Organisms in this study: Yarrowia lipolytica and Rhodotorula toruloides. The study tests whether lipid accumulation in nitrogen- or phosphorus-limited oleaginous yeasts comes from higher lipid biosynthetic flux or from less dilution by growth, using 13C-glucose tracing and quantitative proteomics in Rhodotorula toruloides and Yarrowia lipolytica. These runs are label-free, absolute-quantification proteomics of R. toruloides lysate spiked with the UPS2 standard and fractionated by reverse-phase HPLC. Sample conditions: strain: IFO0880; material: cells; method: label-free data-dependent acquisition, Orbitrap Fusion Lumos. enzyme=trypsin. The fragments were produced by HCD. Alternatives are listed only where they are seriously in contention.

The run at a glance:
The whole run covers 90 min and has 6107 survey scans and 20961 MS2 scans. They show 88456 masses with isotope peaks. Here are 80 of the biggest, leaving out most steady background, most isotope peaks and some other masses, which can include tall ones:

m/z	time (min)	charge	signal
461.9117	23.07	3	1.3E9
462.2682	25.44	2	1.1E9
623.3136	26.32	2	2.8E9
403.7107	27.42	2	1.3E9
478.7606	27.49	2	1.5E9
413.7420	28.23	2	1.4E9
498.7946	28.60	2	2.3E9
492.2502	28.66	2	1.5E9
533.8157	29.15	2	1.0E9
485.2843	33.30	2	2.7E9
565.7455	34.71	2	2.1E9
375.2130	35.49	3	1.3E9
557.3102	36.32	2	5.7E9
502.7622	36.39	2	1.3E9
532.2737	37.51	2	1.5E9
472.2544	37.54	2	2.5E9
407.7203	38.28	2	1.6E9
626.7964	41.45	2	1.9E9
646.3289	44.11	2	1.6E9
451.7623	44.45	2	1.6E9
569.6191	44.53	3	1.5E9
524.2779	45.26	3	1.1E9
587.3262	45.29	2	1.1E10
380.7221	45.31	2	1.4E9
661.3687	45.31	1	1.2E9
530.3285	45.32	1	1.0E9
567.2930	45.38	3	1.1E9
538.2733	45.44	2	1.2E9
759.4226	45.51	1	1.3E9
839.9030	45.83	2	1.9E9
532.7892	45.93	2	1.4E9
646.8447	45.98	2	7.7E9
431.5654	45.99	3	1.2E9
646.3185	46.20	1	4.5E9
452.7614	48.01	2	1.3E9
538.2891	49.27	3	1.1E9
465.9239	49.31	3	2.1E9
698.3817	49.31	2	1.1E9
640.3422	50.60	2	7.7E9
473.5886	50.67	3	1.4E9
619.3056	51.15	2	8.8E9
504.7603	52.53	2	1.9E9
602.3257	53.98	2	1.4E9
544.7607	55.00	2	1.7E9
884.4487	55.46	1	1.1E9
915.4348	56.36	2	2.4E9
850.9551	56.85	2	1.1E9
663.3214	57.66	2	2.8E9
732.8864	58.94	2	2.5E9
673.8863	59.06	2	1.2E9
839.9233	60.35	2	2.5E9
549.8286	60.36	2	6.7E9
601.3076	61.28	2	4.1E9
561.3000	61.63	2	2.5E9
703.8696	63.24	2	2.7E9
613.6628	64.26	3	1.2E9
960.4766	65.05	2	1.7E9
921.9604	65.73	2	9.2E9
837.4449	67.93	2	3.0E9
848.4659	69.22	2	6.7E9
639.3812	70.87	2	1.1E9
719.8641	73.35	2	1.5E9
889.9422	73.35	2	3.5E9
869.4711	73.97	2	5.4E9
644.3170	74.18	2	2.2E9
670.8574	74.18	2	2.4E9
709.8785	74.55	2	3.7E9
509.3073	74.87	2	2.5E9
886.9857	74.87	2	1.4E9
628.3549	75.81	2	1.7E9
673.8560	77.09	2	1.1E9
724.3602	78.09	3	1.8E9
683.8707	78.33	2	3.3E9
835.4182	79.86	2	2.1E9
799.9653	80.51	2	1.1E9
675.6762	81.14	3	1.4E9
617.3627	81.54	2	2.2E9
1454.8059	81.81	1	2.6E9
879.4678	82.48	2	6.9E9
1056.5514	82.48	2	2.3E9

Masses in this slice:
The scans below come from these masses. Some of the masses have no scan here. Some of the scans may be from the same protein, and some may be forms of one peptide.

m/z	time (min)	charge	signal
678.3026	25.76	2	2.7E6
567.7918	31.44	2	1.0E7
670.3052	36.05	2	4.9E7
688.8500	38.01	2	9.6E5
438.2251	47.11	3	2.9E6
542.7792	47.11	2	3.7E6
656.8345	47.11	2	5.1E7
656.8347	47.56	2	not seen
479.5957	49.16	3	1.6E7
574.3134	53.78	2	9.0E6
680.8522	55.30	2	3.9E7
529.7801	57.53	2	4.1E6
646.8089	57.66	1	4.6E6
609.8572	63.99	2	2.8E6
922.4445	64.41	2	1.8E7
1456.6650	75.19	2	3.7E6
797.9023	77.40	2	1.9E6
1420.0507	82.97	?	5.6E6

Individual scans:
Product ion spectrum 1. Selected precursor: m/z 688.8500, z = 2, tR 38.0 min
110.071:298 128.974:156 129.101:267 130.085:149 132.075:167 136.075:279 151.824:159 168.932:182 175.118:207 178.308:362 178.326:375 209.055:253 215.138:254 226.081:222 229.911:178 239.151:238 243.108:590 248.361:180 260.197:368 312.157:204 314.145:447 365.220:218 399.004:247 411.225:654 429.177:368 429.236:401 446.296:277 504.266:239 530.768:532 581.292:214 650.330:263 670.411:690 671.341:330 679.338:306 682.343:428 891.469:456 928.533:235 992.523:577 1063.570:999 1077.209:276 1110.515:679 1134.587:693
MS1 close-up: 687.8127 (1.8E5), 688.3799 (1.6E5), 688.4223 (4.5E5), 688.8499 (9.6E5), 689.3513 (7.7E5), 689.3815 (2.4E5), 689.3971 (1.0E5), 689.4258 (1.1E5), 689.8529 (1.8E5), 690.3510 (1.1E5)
Call: NQAATQLQSM[Oxidation]LR (confidence 99%)
From: Myosin 5 (FGENESH: predicted gene_17.57, A0A0K3CQS6)
Assignments:
y1 175.118
b2-NH3 226.081
b2 243.108
b3 314.145
y4-H2O 504.266
y5 650.330
y7 891.469
y8 992.523
y9 1063.570
y10 1134.587

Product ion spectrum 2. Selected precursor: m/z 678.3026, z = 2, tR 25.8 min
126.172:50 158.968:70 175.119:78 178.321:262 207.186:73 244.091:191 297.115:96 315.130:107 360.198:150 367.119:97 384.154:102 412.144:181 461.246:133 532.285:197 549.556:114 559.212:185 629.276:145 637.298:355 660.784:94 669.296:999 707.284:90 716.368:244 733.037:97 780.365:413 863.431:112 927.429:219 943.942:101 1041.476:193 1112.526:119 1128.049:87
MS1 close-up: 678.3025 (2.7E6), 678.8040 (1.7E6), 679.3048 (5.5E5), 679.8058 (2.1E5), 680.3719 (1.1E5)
Call: QDANFTM[Oxidation]ATGQR (confidence 99%)
From: Myosin 5 (FGENESH: predicted gene_17.57, A0A0K3CQS6)
Assignments:
y1 175.119
b2 244.091
b3-H2O 297.115
b3 315.130
y3 360.198
b4-NH3 412.144
y4 461.246
y5 532.285
b5-NH3 559.212
prec-H2O++ 669.296
y7-CH4SO 716.368
y7 780.365
y8-CH4SO 863.431
y8 927.429
y9 1041.476

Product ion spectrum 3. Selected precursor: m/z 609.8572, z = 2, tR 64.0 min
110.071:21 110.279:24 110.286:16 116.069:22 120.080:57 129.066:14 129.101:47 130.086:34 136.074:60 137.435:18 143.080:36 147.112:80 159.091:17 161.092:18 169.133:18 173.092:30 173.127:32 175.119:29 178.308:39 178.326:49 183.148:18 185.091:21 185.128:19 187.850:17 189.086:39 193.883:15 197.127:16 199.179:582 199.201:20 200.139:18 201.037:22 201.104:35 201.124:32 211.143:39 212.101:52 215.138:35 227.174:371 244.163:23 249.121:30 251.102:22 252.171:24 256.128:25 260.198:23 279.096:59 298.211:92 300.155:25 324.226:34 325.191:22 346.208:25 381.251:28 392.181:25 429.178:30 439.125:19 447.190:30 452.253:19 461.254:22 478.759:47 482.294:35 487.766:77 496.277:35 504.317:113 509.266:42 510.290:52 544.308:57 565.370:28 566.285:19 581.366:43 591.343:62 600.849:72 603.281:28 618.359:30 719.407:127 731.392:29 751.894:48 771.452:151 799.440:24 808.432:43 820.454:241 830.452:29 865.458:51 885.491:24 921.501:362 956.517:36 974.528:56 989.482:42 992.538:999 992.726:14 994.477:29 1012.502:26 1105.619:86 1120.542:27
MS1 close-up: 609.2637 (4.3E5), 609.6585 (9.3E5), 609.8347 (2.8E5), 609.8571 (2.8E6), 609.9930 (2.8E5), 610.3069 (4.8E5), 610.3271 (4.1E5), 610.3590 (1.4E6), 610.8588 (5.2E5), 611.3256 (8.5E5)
Call: LLATTTNPFLK (confidence 99%)
From: Myosin 5 (FGENESH: predicted gene_17.57, A0A0K3CQS6)
Assignments:
F immonium 120.080
y1-H2O 129.101
y1-NH3 130.086
y1 147.112
internal AT 173.092
internal LA 185.128
a2 199.179
internal NP 212.101
b2 227.174
y2 260.198
b3 298.211
b4-H2O 381.251
y8-H2O++ 452.253
y8++ 461.254
b5-H2O 482.294
y9-H2O++ 487.766
y4 504.317
y10-H2O++ 544.308
prec-H2O++ 600.849
y5 618.359
y6 719.407
y7 820.454
y8 921.501
y9-H2O 974.528
y9 992.538
y10 1105.619

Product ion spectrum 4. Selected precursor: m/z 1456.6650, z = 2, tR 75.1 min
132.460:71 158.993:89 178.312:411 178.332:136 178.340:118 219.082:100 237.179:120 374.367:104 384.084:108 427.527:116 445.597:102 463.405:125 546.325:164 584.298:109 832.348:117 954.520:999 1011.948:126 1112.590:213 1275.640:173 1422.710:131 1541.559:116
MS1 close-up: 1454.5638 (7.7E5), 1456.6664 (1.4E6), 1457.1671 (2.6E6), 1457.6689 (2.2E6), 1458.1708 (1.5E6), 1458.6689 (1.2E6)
Call: M[Oxidation]AIDEGSTTFNSGYFYGTPPDVTANLK (confidence 60%)
From: Myosin 5 (FGENESH: predicted gene_17.57, A0A0K3CQS6), if the peptide is right
Assignments:
b2 219.082
y5 546.325
y9 954.520
y11 1112.590
y12 1275.640
y13 1422.710

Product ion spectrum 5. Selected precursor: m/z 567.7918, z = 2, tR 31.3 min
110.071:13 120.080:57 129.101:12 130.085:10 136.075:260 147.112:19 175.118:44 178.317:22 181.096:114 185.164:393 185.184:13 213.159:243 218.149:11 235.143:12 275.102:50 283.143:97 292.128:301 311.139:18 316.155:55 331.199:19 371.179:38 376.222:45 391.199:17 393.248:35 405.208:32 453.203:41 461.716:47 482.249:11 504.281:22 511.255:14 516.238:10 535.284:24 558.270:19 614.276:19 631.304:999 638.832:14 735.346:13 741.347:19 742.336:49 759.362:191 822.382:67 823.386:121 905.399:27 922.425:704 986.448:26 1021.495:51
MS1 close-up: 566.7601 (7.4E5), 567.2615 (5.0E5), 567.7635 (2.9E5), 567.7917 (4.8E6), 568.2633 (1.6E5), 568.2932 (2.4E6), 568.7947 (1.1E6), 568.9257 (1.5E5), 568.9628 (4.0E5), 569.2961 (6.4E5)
Call: LVYQPETER (confidence 99%)
From: Myosin 5 (FGENESH: predicted gene_17.57, A0A0K3CQS6)
Assignments:
Y immonium 136.075
y1 175.118
a2 185.164
b2 213.159
internal YQ 292.128
y5++ 316.155
y6-H2O++ 371.179
b3 376.222
internal VYQ 391.199
y3 405.208
y7-NH3++ 453.203
y7++ 461.716
b4 504.281
y8++ 511.255
y4-H2O 516.238
y5-NH3 614.276
y5 631.304
y6-H2O 741.347
y6-NH3 742.336
y6 759.362
y7-NH3 905.399
y7 922.425
y8 1021.495

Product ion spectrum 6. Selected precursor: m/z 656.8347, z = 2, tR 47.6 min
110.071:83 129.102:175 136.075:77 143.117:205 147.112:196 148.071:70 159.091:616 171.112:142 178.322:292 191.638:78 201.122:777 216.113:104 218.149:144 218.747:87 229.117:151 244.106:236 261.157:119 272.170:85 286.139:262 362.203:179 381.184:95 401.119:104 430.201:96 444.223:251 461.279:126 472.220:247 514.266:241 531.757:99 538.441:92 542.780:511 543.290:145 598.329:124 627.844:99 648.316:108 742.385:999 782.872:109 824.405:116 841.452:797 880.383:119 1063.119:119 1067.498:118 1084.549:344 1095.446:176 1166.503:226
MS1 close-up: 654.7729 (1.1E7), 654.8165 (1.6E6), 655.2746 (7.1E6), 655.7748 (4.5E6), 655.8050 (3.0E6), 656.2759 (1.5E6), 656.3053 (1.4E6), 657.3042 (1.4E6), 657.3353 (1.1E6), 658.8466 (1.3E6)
Call: DLGWVSGHVTNK (confidence 99%)
From: Myosin 5 (FGENESH: predicted gene_17.57, A0A0K3CQS6)
Assignments:
H immonium 110.071
y1-H2O 129.102
internal LG-CO 143.117
y1 147.112
W immonium 159.091
internal LG 171.112
a2 201.122
internal GW-CO 216.113
b2 229.117
internal GW 244.106
y2 261.157
b3 286.139
y3 362.203
a4 444.223
y4 461.279
b4 472.220
y9++ 514.266
y10++ 542.780
y5 598.329
prec-NH3++ 648.316
y7 742.385
y8 841.452
y10 1084.549

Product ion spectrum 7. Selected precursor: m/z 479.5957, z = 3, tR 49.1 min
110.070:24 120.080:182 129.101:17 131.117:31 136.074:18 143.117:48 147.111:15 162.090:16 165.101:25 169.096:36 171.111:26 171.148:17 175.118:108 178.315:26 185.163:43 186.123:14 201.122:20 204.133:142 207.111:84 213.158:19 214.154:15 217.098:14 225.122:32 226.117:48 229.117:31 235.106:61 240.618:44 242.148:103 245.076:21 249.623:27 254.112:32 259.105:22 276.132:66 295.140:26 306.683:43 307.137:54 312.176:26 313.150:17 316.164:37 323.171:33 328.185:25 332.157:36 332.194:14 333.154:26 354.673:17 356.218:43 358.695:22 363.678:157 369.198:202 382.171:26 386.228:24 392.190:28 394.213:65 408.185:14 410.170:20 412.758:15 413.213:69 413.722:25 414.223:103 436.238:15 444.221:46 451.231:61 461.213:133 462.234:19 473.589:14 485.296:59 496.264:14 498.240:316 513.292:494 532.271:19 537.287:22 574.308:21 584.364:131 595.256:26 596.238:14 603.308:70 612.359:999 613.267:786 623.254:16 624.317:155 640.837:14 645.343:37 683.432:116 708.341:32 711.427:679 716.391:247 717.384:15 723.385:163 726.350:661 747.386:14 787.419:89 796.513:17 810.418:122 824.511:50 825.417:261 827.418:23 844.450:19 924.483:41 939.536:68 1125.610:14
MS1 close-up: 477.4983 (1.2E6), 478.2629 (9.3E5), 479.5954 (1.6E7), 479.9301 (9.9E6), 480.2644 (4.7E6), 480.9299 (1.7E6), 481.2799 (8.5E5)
Call: RWAVVVLDEGHR (confidence 99%)
From: ISWI chromatin-remodeling complex ATPase ISW2 (AAT19DRAFT_8977, A0A2T0AIT5)
Assignments:
H immonium 110.070
internal AV-CO 143.117
internal AV 171.111
y1 175.118
internal VL-CO 185.163
internal LD-CO 201.122
internal VL 213.158
internal LD 229.117
y4-H2O++ 240.618
internal DE 245.076
y4++ 249.623
b5++ 306.683
y5++ 307.137
y2 312.176
internal VLD 328.185
y6-H2O++ 354.673
b6++ 356.218
y6++ 363.678
y3 369.198
a3 386.228
b7++ 412.758
y7++ 413.213
b3 414.223
prec-H2O+++ 473.589
a4 485.296
b4-NH3 496.264
y4 498.240
b4 513.292
a5 584.364
y5-H2O 595.256
y5-NH3 596.238
b5 612.359
y5 613.267
y11++ 640.837
a6 683.432
y6-H2O 708.341
b6 711.427
y6 726.350
a7 796.513
b7 824.511
y7 825.417
y8 924.483
b8 939.536
b10 1125.610

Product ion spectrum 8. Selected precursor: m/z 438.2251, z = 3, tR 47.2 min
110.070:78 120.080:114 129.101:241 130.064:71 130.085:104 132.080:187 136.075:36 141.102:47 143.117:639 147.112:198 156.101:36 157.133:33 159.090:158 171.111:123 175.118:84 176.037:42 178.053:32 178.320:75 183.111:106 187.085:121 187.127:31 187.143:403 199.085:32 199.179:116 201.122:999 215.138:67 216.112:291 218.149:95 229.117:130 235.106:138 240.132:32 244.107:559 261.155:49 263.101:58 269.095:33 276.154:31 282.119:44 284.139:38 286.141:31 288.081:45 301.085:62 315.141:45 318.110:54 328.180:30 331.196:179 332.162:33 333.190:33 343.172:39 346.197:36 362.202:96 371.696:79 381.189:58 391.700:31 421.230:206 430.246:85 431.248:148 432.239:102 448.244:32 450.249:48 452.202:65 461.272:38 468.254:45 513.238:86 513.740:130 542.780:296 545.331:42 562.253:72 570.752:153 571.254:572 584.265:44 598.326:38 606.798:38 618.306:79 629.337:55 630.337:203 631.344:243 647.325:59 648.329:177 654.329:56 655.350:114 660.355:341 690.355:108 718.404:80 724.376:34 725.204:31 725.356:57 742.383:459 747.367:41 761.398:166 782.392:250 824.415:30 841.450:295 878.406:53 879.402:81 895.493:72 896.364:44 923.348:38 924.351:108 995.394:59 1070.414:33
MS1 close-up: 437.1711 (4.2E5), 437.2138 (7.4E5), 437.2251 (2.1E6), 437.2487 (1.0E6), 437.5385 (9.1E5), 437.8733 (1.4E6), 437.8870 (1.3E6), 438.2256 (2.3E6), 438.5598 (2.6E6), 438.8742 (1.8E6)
The same neutral mass as scan 6, in a different charge state and at about the same time. Recurring here: that scan's y1, y2, y3, y4, y5, y7, y8 and y10++.
Call: DLGWVSGHVTNK (confidence 99%)
From: Myosin 5 (FGENESH: predicted gene_17.57, A0A0K3CQS6)
Assignments:
H immonium 110.070
y1-H2O 129.101
y1-NH3 130.085
y1 147.112
W immonium 159.090
a2 201.122
b2 229.117
y2 261.155
internal SGH 282.119
b3 286.141
y6++ 328.180
y3 362.202
y7++ 371.696
internal VSGH 381.189
y8++ 421.230
y4 461.272
y10++ 542.780
y5 598.326
y6 655.350
y7-H2O 724.376
y7-NH3 725.356
y7 742.383
y8-NH3 824.415
y8 841.450

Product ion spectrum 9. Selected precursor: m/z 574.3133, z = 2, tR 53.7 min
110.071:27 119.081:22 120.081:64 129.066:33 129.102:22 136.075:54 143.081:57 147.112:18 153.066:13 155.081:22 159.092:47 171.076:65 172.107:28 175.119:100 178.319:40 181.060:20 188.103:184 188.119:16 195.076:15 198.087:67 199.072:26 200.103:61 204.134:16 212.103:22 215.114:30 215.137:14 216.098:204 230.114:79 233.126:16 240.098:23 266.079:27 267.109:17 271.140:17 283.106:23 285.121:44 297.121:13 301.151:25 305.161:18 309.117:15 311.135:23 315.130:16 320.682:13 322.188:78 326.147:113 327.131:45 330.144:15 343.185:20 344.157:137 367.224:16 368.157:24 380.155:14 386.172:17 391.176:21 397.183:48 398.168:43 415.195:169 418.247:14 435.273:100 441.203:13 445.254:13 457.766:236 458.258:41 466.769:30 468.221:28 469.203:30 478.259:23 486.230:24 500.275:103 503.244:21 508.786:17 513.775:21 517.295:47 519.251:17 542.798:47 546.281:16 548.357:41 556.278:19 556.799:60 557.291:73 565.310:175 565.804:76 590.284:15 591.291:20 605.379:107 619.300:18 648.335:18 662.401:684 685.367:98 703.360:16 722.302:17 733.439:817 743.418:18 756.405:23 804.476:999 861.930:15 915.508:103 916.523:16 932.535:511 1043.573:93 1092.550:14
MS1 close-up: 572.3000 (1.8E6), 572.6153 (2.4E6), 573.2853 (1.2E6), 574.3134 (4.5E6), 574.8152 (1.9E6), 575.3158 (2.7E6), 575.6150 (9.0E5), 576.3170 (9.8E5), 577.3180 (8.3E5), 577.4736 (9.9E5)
Call: NTQAAGGLLFR (confidence 99%)
From: ISWI chromatin-remodeling complex ATPase ISW2 (AAT19DRAFT_8977, A0A2T0AIT5)
Assignments:
F immonium 120.081
internal AG 129.066
internal AA 143.081
internal QA-CO 172.107
y1 175.119
a2 188.103
b2-H2O 198.087
b2-NH3 199.072
internal QA 200.103
internal TQ-H2O 212.103
b2 216.098
internal TQ 230.114
internal QAA 271.140
internal TQA 301.151
y2-NH3 305.161
y2 322.188
b3-H2O 326.147
b3-NH3 327.131
b3 344.157
y7++ 367.224
b4-H2O 397.183
b4-NH3 398.168
b4 415.195
y3-NH3 418.247
y3 435.273
y9-NH3++ 458.258
y9++ 466.769
b5-H2O 468.221
b5-NH3 469.203
b5 486.230
y10-NH3++ 508.786
y10++ 517.295
y4 548.357
prec-H2O++ 565.310
prec-NH3++ 565.804
y5 605.379
y6 662.401
y7 733.439
y8 804.476
y9-NH3 915.508
y9 932.535

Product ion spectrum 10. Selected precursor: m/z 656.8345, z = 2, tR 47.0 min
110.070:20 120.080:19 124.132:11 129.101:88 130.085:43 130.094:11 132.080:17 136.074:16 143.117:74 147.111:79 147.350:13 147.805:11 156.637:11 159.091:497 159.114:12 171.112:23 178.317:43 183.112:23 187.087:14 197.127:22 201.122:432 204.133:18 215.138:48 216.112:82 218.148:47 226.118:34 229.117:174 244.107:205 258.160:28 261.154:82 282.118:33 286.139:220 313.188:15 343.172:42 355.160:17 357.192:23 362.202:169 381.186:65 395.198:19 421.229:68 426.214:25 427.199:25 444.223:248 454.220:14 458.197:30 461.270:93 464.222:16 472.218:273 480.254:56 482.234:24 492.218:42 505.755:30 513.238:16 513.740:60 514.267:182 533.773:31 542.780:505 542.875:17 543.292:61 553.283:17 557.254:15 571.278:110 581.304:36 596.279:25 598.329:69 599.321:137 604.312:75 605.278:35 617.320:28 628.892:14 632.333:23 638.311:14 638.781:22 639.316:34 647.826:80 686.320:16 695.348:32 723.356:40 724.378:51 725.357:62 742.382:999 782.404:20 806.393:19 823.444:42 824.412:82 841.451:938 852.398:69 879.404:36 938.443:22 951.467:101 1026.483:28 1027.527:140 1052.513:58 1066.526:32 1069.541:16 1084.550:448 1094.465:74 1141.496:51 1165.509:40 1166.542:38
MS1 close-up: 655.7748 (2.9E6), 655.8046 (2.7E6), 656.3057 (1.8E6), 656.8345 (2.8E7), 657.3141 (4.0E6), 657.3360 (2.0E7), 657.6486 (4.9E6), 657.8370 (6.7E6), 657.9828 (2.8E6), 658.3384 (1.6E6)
The same precursor as scan 6. Shared peaks include that scan's y3, y4, y5, y7, y8, y9++, y10 and y10++.
Call: DLGWVSGHVTNK (confidence 99%)
From: Myosin 5 (FGENESH: predicted gene_17.57, A0A0K3CQS6)
Assignments:
H immonium 110.070
y1-H2O 129.101
y1-NH3 130.085
internal LG-CO 143.117
y1 147.111
W immonium 159.091
internal LG 171.112
a2 201.122
internal GW-CO 216.112
b2 229.117
internal GW 244.107
y2 261.154
internal SGH 282.118
b3 286.139
internal LGW 357.192
y3 362.202
internal VSGH 381.186
y8++ 421.229
a4 444.223
y4 461.270
b4 472.218
y9-NH3++ 505.755
y9++ 514.267
y10-H2O++ 533.773
y10++ 542.780
y5-NH3 581.304
y5 598.329
y11++ 599.321
prec-H2O++ 647.826
y7-H2O 724.378
y7-NH3 725.357
y7 742.382
y8-H2O 823.444
y8 841.451
b8 852.398
b9 951.467
y9 1027.527
b10 1052.513
y10 1084.550

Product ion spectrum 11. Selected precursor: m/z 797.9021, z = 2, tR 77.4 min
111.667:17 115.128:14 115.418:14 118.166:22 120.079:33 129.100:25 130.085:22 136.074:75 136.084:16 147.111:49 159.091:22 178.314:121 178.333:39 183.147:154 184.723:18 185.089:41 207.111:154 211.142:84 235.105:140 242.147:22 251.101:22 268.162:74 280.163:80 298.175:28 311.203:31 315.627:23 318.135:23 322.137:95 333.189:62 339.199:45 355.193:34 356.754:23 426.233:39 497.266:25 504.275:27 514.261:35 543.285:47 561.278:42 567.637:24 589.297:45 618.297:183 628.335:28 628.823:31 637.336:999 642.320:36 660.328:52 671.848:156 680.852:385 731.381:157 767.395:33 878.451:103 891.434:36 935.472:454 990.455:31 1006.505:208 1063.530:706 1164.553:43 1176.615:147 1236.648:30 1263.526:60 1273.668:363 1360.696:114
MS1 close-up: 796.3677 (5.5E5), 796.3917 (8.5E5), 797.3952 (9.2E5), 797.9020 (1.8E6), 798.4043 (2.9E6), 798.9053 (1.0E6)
Call: AYSPLGAGFLGNNWK (confidence 99%)
From: Myosin 5 (FGENESH: predicted gene_17.57, A0A0K3CQS6)
Assignments:
F immonium 120.079
y1-NH3 130.085
Y immonium 136.074
y1 147.111
W immonium 159.091
internal PL-CO 183.147
a2 207.111
internal PL 211.142
b2 235.105
internal LGA 242.147
internal YS 251.101
internal SPL-H2O 280.163
internal SPL 298.175
b3 322.137
y2 333.189
internal PLGA 339.199
b5-H2O 514.261
y4 561.278
b6 589.297
y5 618.297
y12-NH3++ 628.823
y12++ 637.336
b7-H2O 642.320
b7 660.328
y13-H2O++ 671.848
y13++ 680.852
y6 731.381
y7 878.451
y8 935.472
y9 1006.505
y10 1063.530
y11 1176.615
y12 1273.668
y13 1360.696

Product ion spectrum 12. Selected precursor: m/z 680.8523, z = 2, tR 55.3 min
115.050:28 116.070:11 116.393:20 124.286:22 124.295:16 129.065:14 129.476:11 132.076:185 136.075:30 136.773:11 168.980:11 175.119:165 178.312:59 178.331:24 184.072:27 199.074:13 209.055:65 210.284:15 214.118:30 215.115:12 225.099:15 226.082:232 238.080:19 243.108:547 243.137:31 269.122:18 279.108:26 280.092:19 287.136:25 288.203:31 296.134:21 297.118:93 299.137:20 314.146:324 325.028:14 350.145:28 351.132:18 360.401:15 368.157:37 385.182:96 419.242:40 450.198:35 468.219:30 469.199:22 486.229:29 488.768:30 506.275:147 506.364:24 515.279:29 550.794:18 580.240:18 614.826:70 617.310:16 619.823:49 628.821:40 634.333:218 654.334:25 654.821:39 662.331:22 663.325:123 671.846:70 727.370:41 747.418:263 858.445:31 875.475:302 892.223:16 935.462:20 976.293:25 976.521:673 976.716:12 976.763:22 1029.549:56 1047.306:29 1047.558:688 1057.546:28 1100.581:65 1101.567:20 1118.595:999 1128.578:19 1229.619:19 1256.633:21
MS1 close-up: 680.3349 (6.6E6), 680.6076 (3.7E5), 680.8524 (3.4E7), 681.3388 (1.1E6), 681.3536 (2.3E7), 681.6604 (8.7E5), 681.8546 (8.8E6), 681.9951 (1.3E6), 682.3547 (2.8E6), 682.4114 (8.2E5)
Relative to scan 1, the neutral mass is about 16.00 Da lighter. Shared peaks include that scan's b2, b3 and y1. Moved by the same mass: scan 1's y5 to 634.333, y7 to 875.475, y8 to 976.521, y9 to 1047.558, y10 to 1118.595.
Call: NQAATQLQSMLR (confidence 99%)
From: Myosin 5 (FGENESH: predicted gene_17.57, A0A0K3CQS6)
Assignments:
y1 175.119
a2 215.115
b2-H2O 225.099
b2-NH3 226.082
b2 243.108
y2 288.203
b3-H2O 296.134
b3-NH3 297.118
b3 314.146
b4-NH3 368.157
b4 385.182
y3 419.242
b5-H2O 468.219
b5-NH3 469.199
b5 486.229
y8++ 488.768
y4 506.275
y9-H2O++ 515.279
y10-H2O++ 550.794
y11-H2O++ 614.826
y5-NH3 617.310
y5 634.333
prec-H2O++ 671.846
b7 727.370
y6 747.418
y7-NH3 858.445
y7 875.475
y8 976.521
y9-H2O 1029.549
y9 1047.558
y10-H2O 1100.581
y10-NH3 1101.567
y10 1118.595
y11-NH3 1229.619

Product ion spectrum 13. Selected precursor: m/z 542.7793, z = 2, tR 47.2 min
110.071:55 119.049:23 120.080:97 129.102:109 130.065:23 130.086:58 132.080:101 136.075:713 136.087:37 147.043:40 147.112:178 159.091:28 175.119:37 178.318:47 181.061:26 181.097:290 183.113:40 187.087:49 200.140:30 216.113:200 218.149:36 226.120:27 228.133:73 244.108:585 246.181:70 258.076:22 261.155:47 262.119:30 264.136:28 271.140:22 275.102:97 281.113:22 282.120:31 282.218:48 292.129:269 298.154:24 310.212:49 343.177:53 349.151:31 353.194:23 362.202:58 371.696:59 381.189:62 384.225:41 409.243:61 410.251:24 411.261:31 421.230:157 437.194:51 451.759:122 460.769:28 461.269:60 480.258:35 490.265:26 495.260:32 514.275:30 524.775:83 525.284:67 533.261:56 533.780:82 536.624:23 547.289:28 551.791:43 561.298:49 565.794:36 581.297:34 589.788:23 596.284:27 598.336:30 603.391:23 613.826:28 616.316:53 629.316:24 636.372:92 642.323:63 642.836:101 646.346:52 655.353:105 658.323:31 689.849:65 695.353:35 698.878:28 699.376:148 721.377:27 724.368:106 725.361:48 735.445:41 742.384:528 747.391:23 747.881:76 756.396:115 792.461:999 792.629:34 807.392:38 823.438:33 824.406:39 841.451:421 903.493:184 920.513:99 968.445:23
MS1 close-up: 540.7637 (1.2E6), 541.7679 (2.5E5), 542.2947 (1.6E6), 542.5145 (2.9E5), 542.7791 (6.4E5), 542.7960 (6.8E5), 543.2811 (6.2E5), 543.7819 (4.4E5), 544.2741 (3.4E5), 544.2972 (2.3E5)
Compared with scan 8, the neutral mass is about 228.11 Da lighter. The two peak together, so the shorter may have broken off the longer in the ion source. Recurring here: scan 8's y3, y4, y5, y6, y7, y7++, y8 and y8++.
Call: GWVSGHVTNK (confidence 99%)
From: Myosin 5 (FGENESH: predicted gene_17.57, A0A0K3CQS6)
Assignments:
H immonium 110.071
y1-H2O 129.102
y1-NH3 130.086
y1 147.112
W immonium 159.091
a2 216.113
b2 244.108
y2 261.155
internal SGH 282.120
b3 343.177
y3 362.202
y7++ 371.696
internal VSGH 381.189
y8++ 421.230
y4 461.269
y9++ 514.275
prec-H2O++ 533.780
y5-NH3 581.297
y5 598.336
y6 655.353
y7-H2O 724.368
y7-NH3 725.361
y7 742.384
y8-H2O 823.438
b8 824.406
y8 841.451

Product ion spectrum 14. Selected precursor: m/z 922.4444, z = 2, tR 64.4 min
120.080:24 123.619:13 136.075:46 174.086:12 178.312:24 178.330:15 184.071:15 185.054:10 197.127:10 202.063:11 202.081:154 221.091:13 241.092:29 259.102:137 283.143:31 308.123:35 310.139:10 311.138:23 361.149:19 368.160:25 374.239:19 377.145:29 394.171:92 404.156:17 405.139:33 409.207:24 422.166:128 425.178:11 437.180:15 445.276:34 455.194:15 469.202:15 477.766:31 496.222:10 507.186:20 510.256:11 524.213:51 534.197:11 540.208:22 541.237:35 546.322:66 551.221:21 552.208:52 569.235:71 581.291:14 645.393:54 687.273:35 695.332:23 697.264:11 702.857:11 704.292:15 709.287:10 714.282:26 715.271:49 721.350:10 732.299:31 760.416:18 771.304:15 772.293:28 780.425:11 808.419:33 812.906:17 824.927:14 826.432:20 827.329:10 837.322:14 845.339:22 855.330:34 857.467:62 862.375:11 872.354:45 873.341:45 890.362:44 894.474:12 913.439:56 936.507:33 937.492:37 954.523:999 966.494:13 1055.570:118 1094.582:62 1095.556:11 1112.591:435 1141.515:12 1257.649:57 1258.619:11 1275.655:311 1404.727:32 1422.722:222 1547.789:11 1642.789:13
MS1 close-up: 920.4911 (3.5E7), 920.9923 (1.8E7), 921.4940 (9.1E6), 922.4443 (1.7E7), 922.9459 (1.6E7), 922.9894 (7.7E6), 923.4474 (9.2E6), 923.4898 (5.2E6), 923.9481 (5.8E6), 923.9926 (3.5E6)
Call: NSGYFYGTPPDVTANLK (confidence 99%)
From: Myosin 5 (FGENESH: predicted gene_17.57, A0A0K3CQS6)
Assignments:
F immonium 120.080
Y immonium 136.075
a2 174.086
b2-H2O 184.071
b2-NH3 185.054
b2 202.081
internal GY 221.091
b3-H2O 241.092
b3 259.102
internal YF-CO 283.143
internal SGY 308.123
internal PPD 310.139
internal YF 311.138
internal GYF 368.160
y3 374.239
a4 394.171
b4-H2O 404.156
b4-NH3 405.139
internal PPDV 409.207
b4 422.166
y4 445.276
internal SGYF 455.194
y9++ 477.766
internal PPDVT 510.256
a5 541.237
y5 546.322
b5-H2O 551.221
b5-NH3 552.208
b5 569.235
internal PPDVTA 581.291
y6 645.393
y13-H2O++ 702.857
b6-H2O 714.282
b6-NH3 715.271
b6 732.299
y7 760.416
b7-H2O 771.304
b7-NH3 772.293
y15-H2O++ 812.906
y8 857.467
a8 862.375
b8-H2O 872.354
b8-NH3 873.341
b8 890.362
prec-H2O++ 913.439
y9-H2O 936.507
y9-NH3 937.492
y9 954.523
y10 1055.570
y11-H2O 1094.582
y11-NH3 1095.556
y11 1112.591
y12-H2O 1257.649
y12-NH3 1258.619
y12 1275.655
y13-H2O 1404.727
y13 1422.722
y15 1642.789

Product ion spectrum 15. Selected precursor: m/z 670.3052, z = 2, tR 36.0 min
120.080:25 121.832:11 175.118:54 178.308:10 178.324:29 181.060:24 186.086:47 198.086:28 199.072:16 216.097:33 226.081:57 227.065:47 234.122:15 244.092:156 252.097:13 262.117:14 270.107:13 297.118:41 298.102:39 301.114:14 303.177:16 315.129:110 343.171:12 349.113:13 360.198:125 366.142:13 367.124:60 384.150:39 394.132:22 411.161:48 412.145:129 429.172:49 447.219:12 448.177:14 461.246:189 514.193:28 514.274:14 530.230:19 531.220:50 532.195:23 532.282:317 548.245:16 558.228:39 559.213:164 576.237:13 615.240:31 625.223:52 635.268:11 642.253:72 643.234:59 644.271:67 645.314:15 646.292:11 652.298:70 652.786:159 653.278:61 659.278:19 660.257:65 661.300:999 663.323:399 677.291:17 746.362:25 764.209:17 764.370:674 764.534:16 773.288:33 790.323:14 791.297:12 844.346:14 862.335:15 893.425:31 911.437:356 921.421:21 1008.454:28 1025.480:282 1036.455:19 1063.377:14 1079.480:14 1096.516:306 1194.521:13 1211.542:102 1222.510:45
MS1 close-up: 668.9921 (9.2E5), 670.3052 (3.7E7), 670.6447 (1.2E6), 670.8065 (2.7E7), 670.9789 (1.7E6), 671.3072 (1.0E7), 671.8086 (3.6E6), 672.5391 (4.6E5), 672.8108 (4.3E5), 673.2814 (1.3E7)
Relative to scan 2, this peptide measures about 15.99 Da lighter. The peaks in common include that scan's b2, b3, y1, y3, y4 and y5. Moved by the same mass: scan 2's y7 to 764.370, y8 to 911.437, y9 to 1025.480.
Call: QDANFTMATGQR (confidence 99%)
From: Myosin 5 (FGENESH: predicted gene_17.57, A0A0K3CQS6)
Assignments:
F immonium 120.080
y1 175.118
internal AN 186.086
a2 216.097
b2-H2O 226.081
b2-NH3 227.065
internal NF-CO 234.122
b2 244.092
internal NF 262.117
b3-H2O 297.118
b3-NH3 298.102
internal DAN 301.114
y2 303.177
b3 315.129
y3-NH3 343.171
y3 360.198
b4-H2O 411.161
b4-NH3 412.145
b4 429.172
y8-H2O++ 447.219
y4 461.246
y5-H2O 514.274
y5 532.282
a5 548.245
b5-H2O 558.228
b5-NH3 559.213
b5 576.237
y6-H2O 645.314
y6-NH3 646.292
b6-H2O 659.278
b6-NH3 660.257
prec-H2O++ 661.300
y6 663.323
b6 677.291
y7-H2O 746.362
y7 764.370
b7-H2O 790.323
b7-NH3 791.297
b8-NH3 862.335
y8-H2O 893.425
y8 911.437
y9-NH3 1008.454
y9 1025.480
y10 1096.516
y11-NH3 1194.521
y11 1211.542

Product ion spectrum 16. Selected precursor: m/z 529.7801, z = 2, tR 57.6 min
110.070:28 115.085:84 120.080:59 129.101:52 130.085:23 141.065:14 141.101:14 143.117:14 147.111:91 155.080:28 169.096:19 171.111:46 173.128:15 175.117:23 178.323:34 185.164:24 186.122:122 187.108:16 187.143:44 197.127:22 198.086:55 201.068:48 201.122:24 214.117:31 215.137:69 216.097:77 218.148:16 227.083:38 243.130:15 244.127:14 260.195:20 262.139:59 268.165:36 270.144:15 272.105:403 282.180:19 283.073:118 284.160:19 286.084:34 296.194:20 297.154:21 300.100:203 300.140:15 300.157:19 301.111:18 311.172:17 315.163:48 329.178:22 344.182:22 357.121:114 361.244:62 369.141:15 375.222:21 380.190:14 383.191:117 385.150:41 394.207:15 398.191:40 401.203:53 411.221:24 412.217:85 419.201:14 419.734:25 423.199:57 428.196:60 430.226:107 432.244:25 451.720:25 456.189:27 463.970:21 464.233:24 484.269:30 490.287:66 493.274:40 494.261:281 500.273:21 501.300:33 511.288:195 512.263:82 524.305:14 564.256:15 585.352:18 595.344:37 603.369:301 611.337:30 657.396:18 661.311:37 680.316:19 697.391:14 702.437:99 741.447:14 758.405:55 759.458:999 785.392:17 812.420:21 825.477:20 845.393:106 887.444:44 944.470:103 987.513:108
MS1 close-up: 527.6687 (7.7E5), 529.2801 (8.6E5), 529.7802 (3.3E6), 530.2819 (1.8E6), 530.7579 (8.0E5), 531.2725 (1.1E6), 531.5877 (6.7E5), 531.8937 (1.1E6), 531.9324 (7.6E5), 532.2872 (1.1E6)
Call: AC[Nethylmaleimide]GVLETIK (confidence 99%)
From: Myosin 5 (FGENESH: predicted gene_17.57, A0A0K3CQS6)
Assignments:
y1-H2O 129.101
y1-NH3 130.085
y1 147.111
internal TI-CO 187.143
internal TI-H2O 197.127
internal TI 215.137
y2 260.195
a2 272.105
internal C[Nethylmaleimide]G 286.084
b2 300.100
internal LET 344.182
b3 357.121
y3 361.244
internal C[Nethylmaleimide]GV 385.150
a4 428.196
b4 456.189
y4 490.287
y8++ 494.261
y5 603.369
y6 702.437
y7-H2O 741.447
y7 759.458
y8 987.513

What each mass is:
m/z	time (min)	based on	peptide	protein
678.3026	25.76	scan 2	QDANFTM[Oxidation]ATGQR	Myosin 5 (A0A0K3CQS6)
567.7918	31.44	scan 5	LVYQPETER	Myosin 5 (A0A0K3CQS6)
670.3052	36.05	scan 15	QDANFTMATGQR	Myosin 5 (A0A0K3CQS6)
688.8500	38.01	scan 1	NQAATQLQSM[Oxidation]LR	Myosin 5 (A0A0K3CQS6)
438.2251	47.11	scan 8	DLGWVSGHVTNK	Myosin 5 (A0A0K3CQS6)
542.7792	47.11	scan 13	GWVSGHVTNK	Myosin 5 (A0A0K3CQS6)
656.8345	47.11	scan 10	DLGWVSGHVTNK	Myosin 5 (A0A0K3CQS6)
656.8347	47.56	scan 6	DLGWVSGHVTNK	Myosin 5 (A0A0K3CQS6)
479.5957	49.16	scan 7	RWAVVVLDEGHR	ISWI chromatin-remodeling complex ATPase ISW2 (A0A2T0AIT5)
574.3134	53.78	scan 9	NTQAAGGLLFR	ISWI chromatin-remodeling complex ATPase ISW2 (A0A2T0AIT5)
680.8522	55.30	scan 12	NQAATQLQSMLR	Myosin 5 (A0A0K3CQS6)
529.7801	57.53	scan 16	AC[Nethylmaleimide]GVLETIK	Myosin 5 (A0A0K3CQS6)
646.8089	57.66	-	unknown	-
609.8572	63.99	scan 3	LLATTTNPFLK	Myosin 5 (A0A0K3CQS6)
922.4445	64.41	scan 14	NSGYFYGTPPDVTANLK	Myosin 5 (A0A0K3CQS6)
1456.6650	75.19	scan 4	M[Oxidation]AIDEGSTTFNSGYFYGTPPDVTANLK (uncertain)	Myosin 5 (A0A0K3CQS6), if the peptide is right
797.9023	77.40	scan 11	AYSPLGAGFLGNNWK	Myosin 5 (A0A0K3CQS6)
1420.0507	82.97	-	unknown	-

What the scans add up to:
- Scans 1, 2, 3, 5, 6, 8, 10, 11, 12, 13, 14, 15 and 16: 9 peptides of Myosin 5 (FGENESH: predicted gene_17.57, A0A0K3CQS6). These scans cover residues 20-31, 333-341, 670-680, 782-790, 964-975, 1182-1193, 1776-1792 and 1929-1943 of its 2058 residues. Scan 4 may belong here too.
- Scans 7 and 9: 2 peptides of ISWI chromatin-remodeling complex ATPase ISW2 (AAT19DRAFT_8977, A0A2T0AIT5). These scans cover residues 319-330 and 995-1005 of its 1084 residues.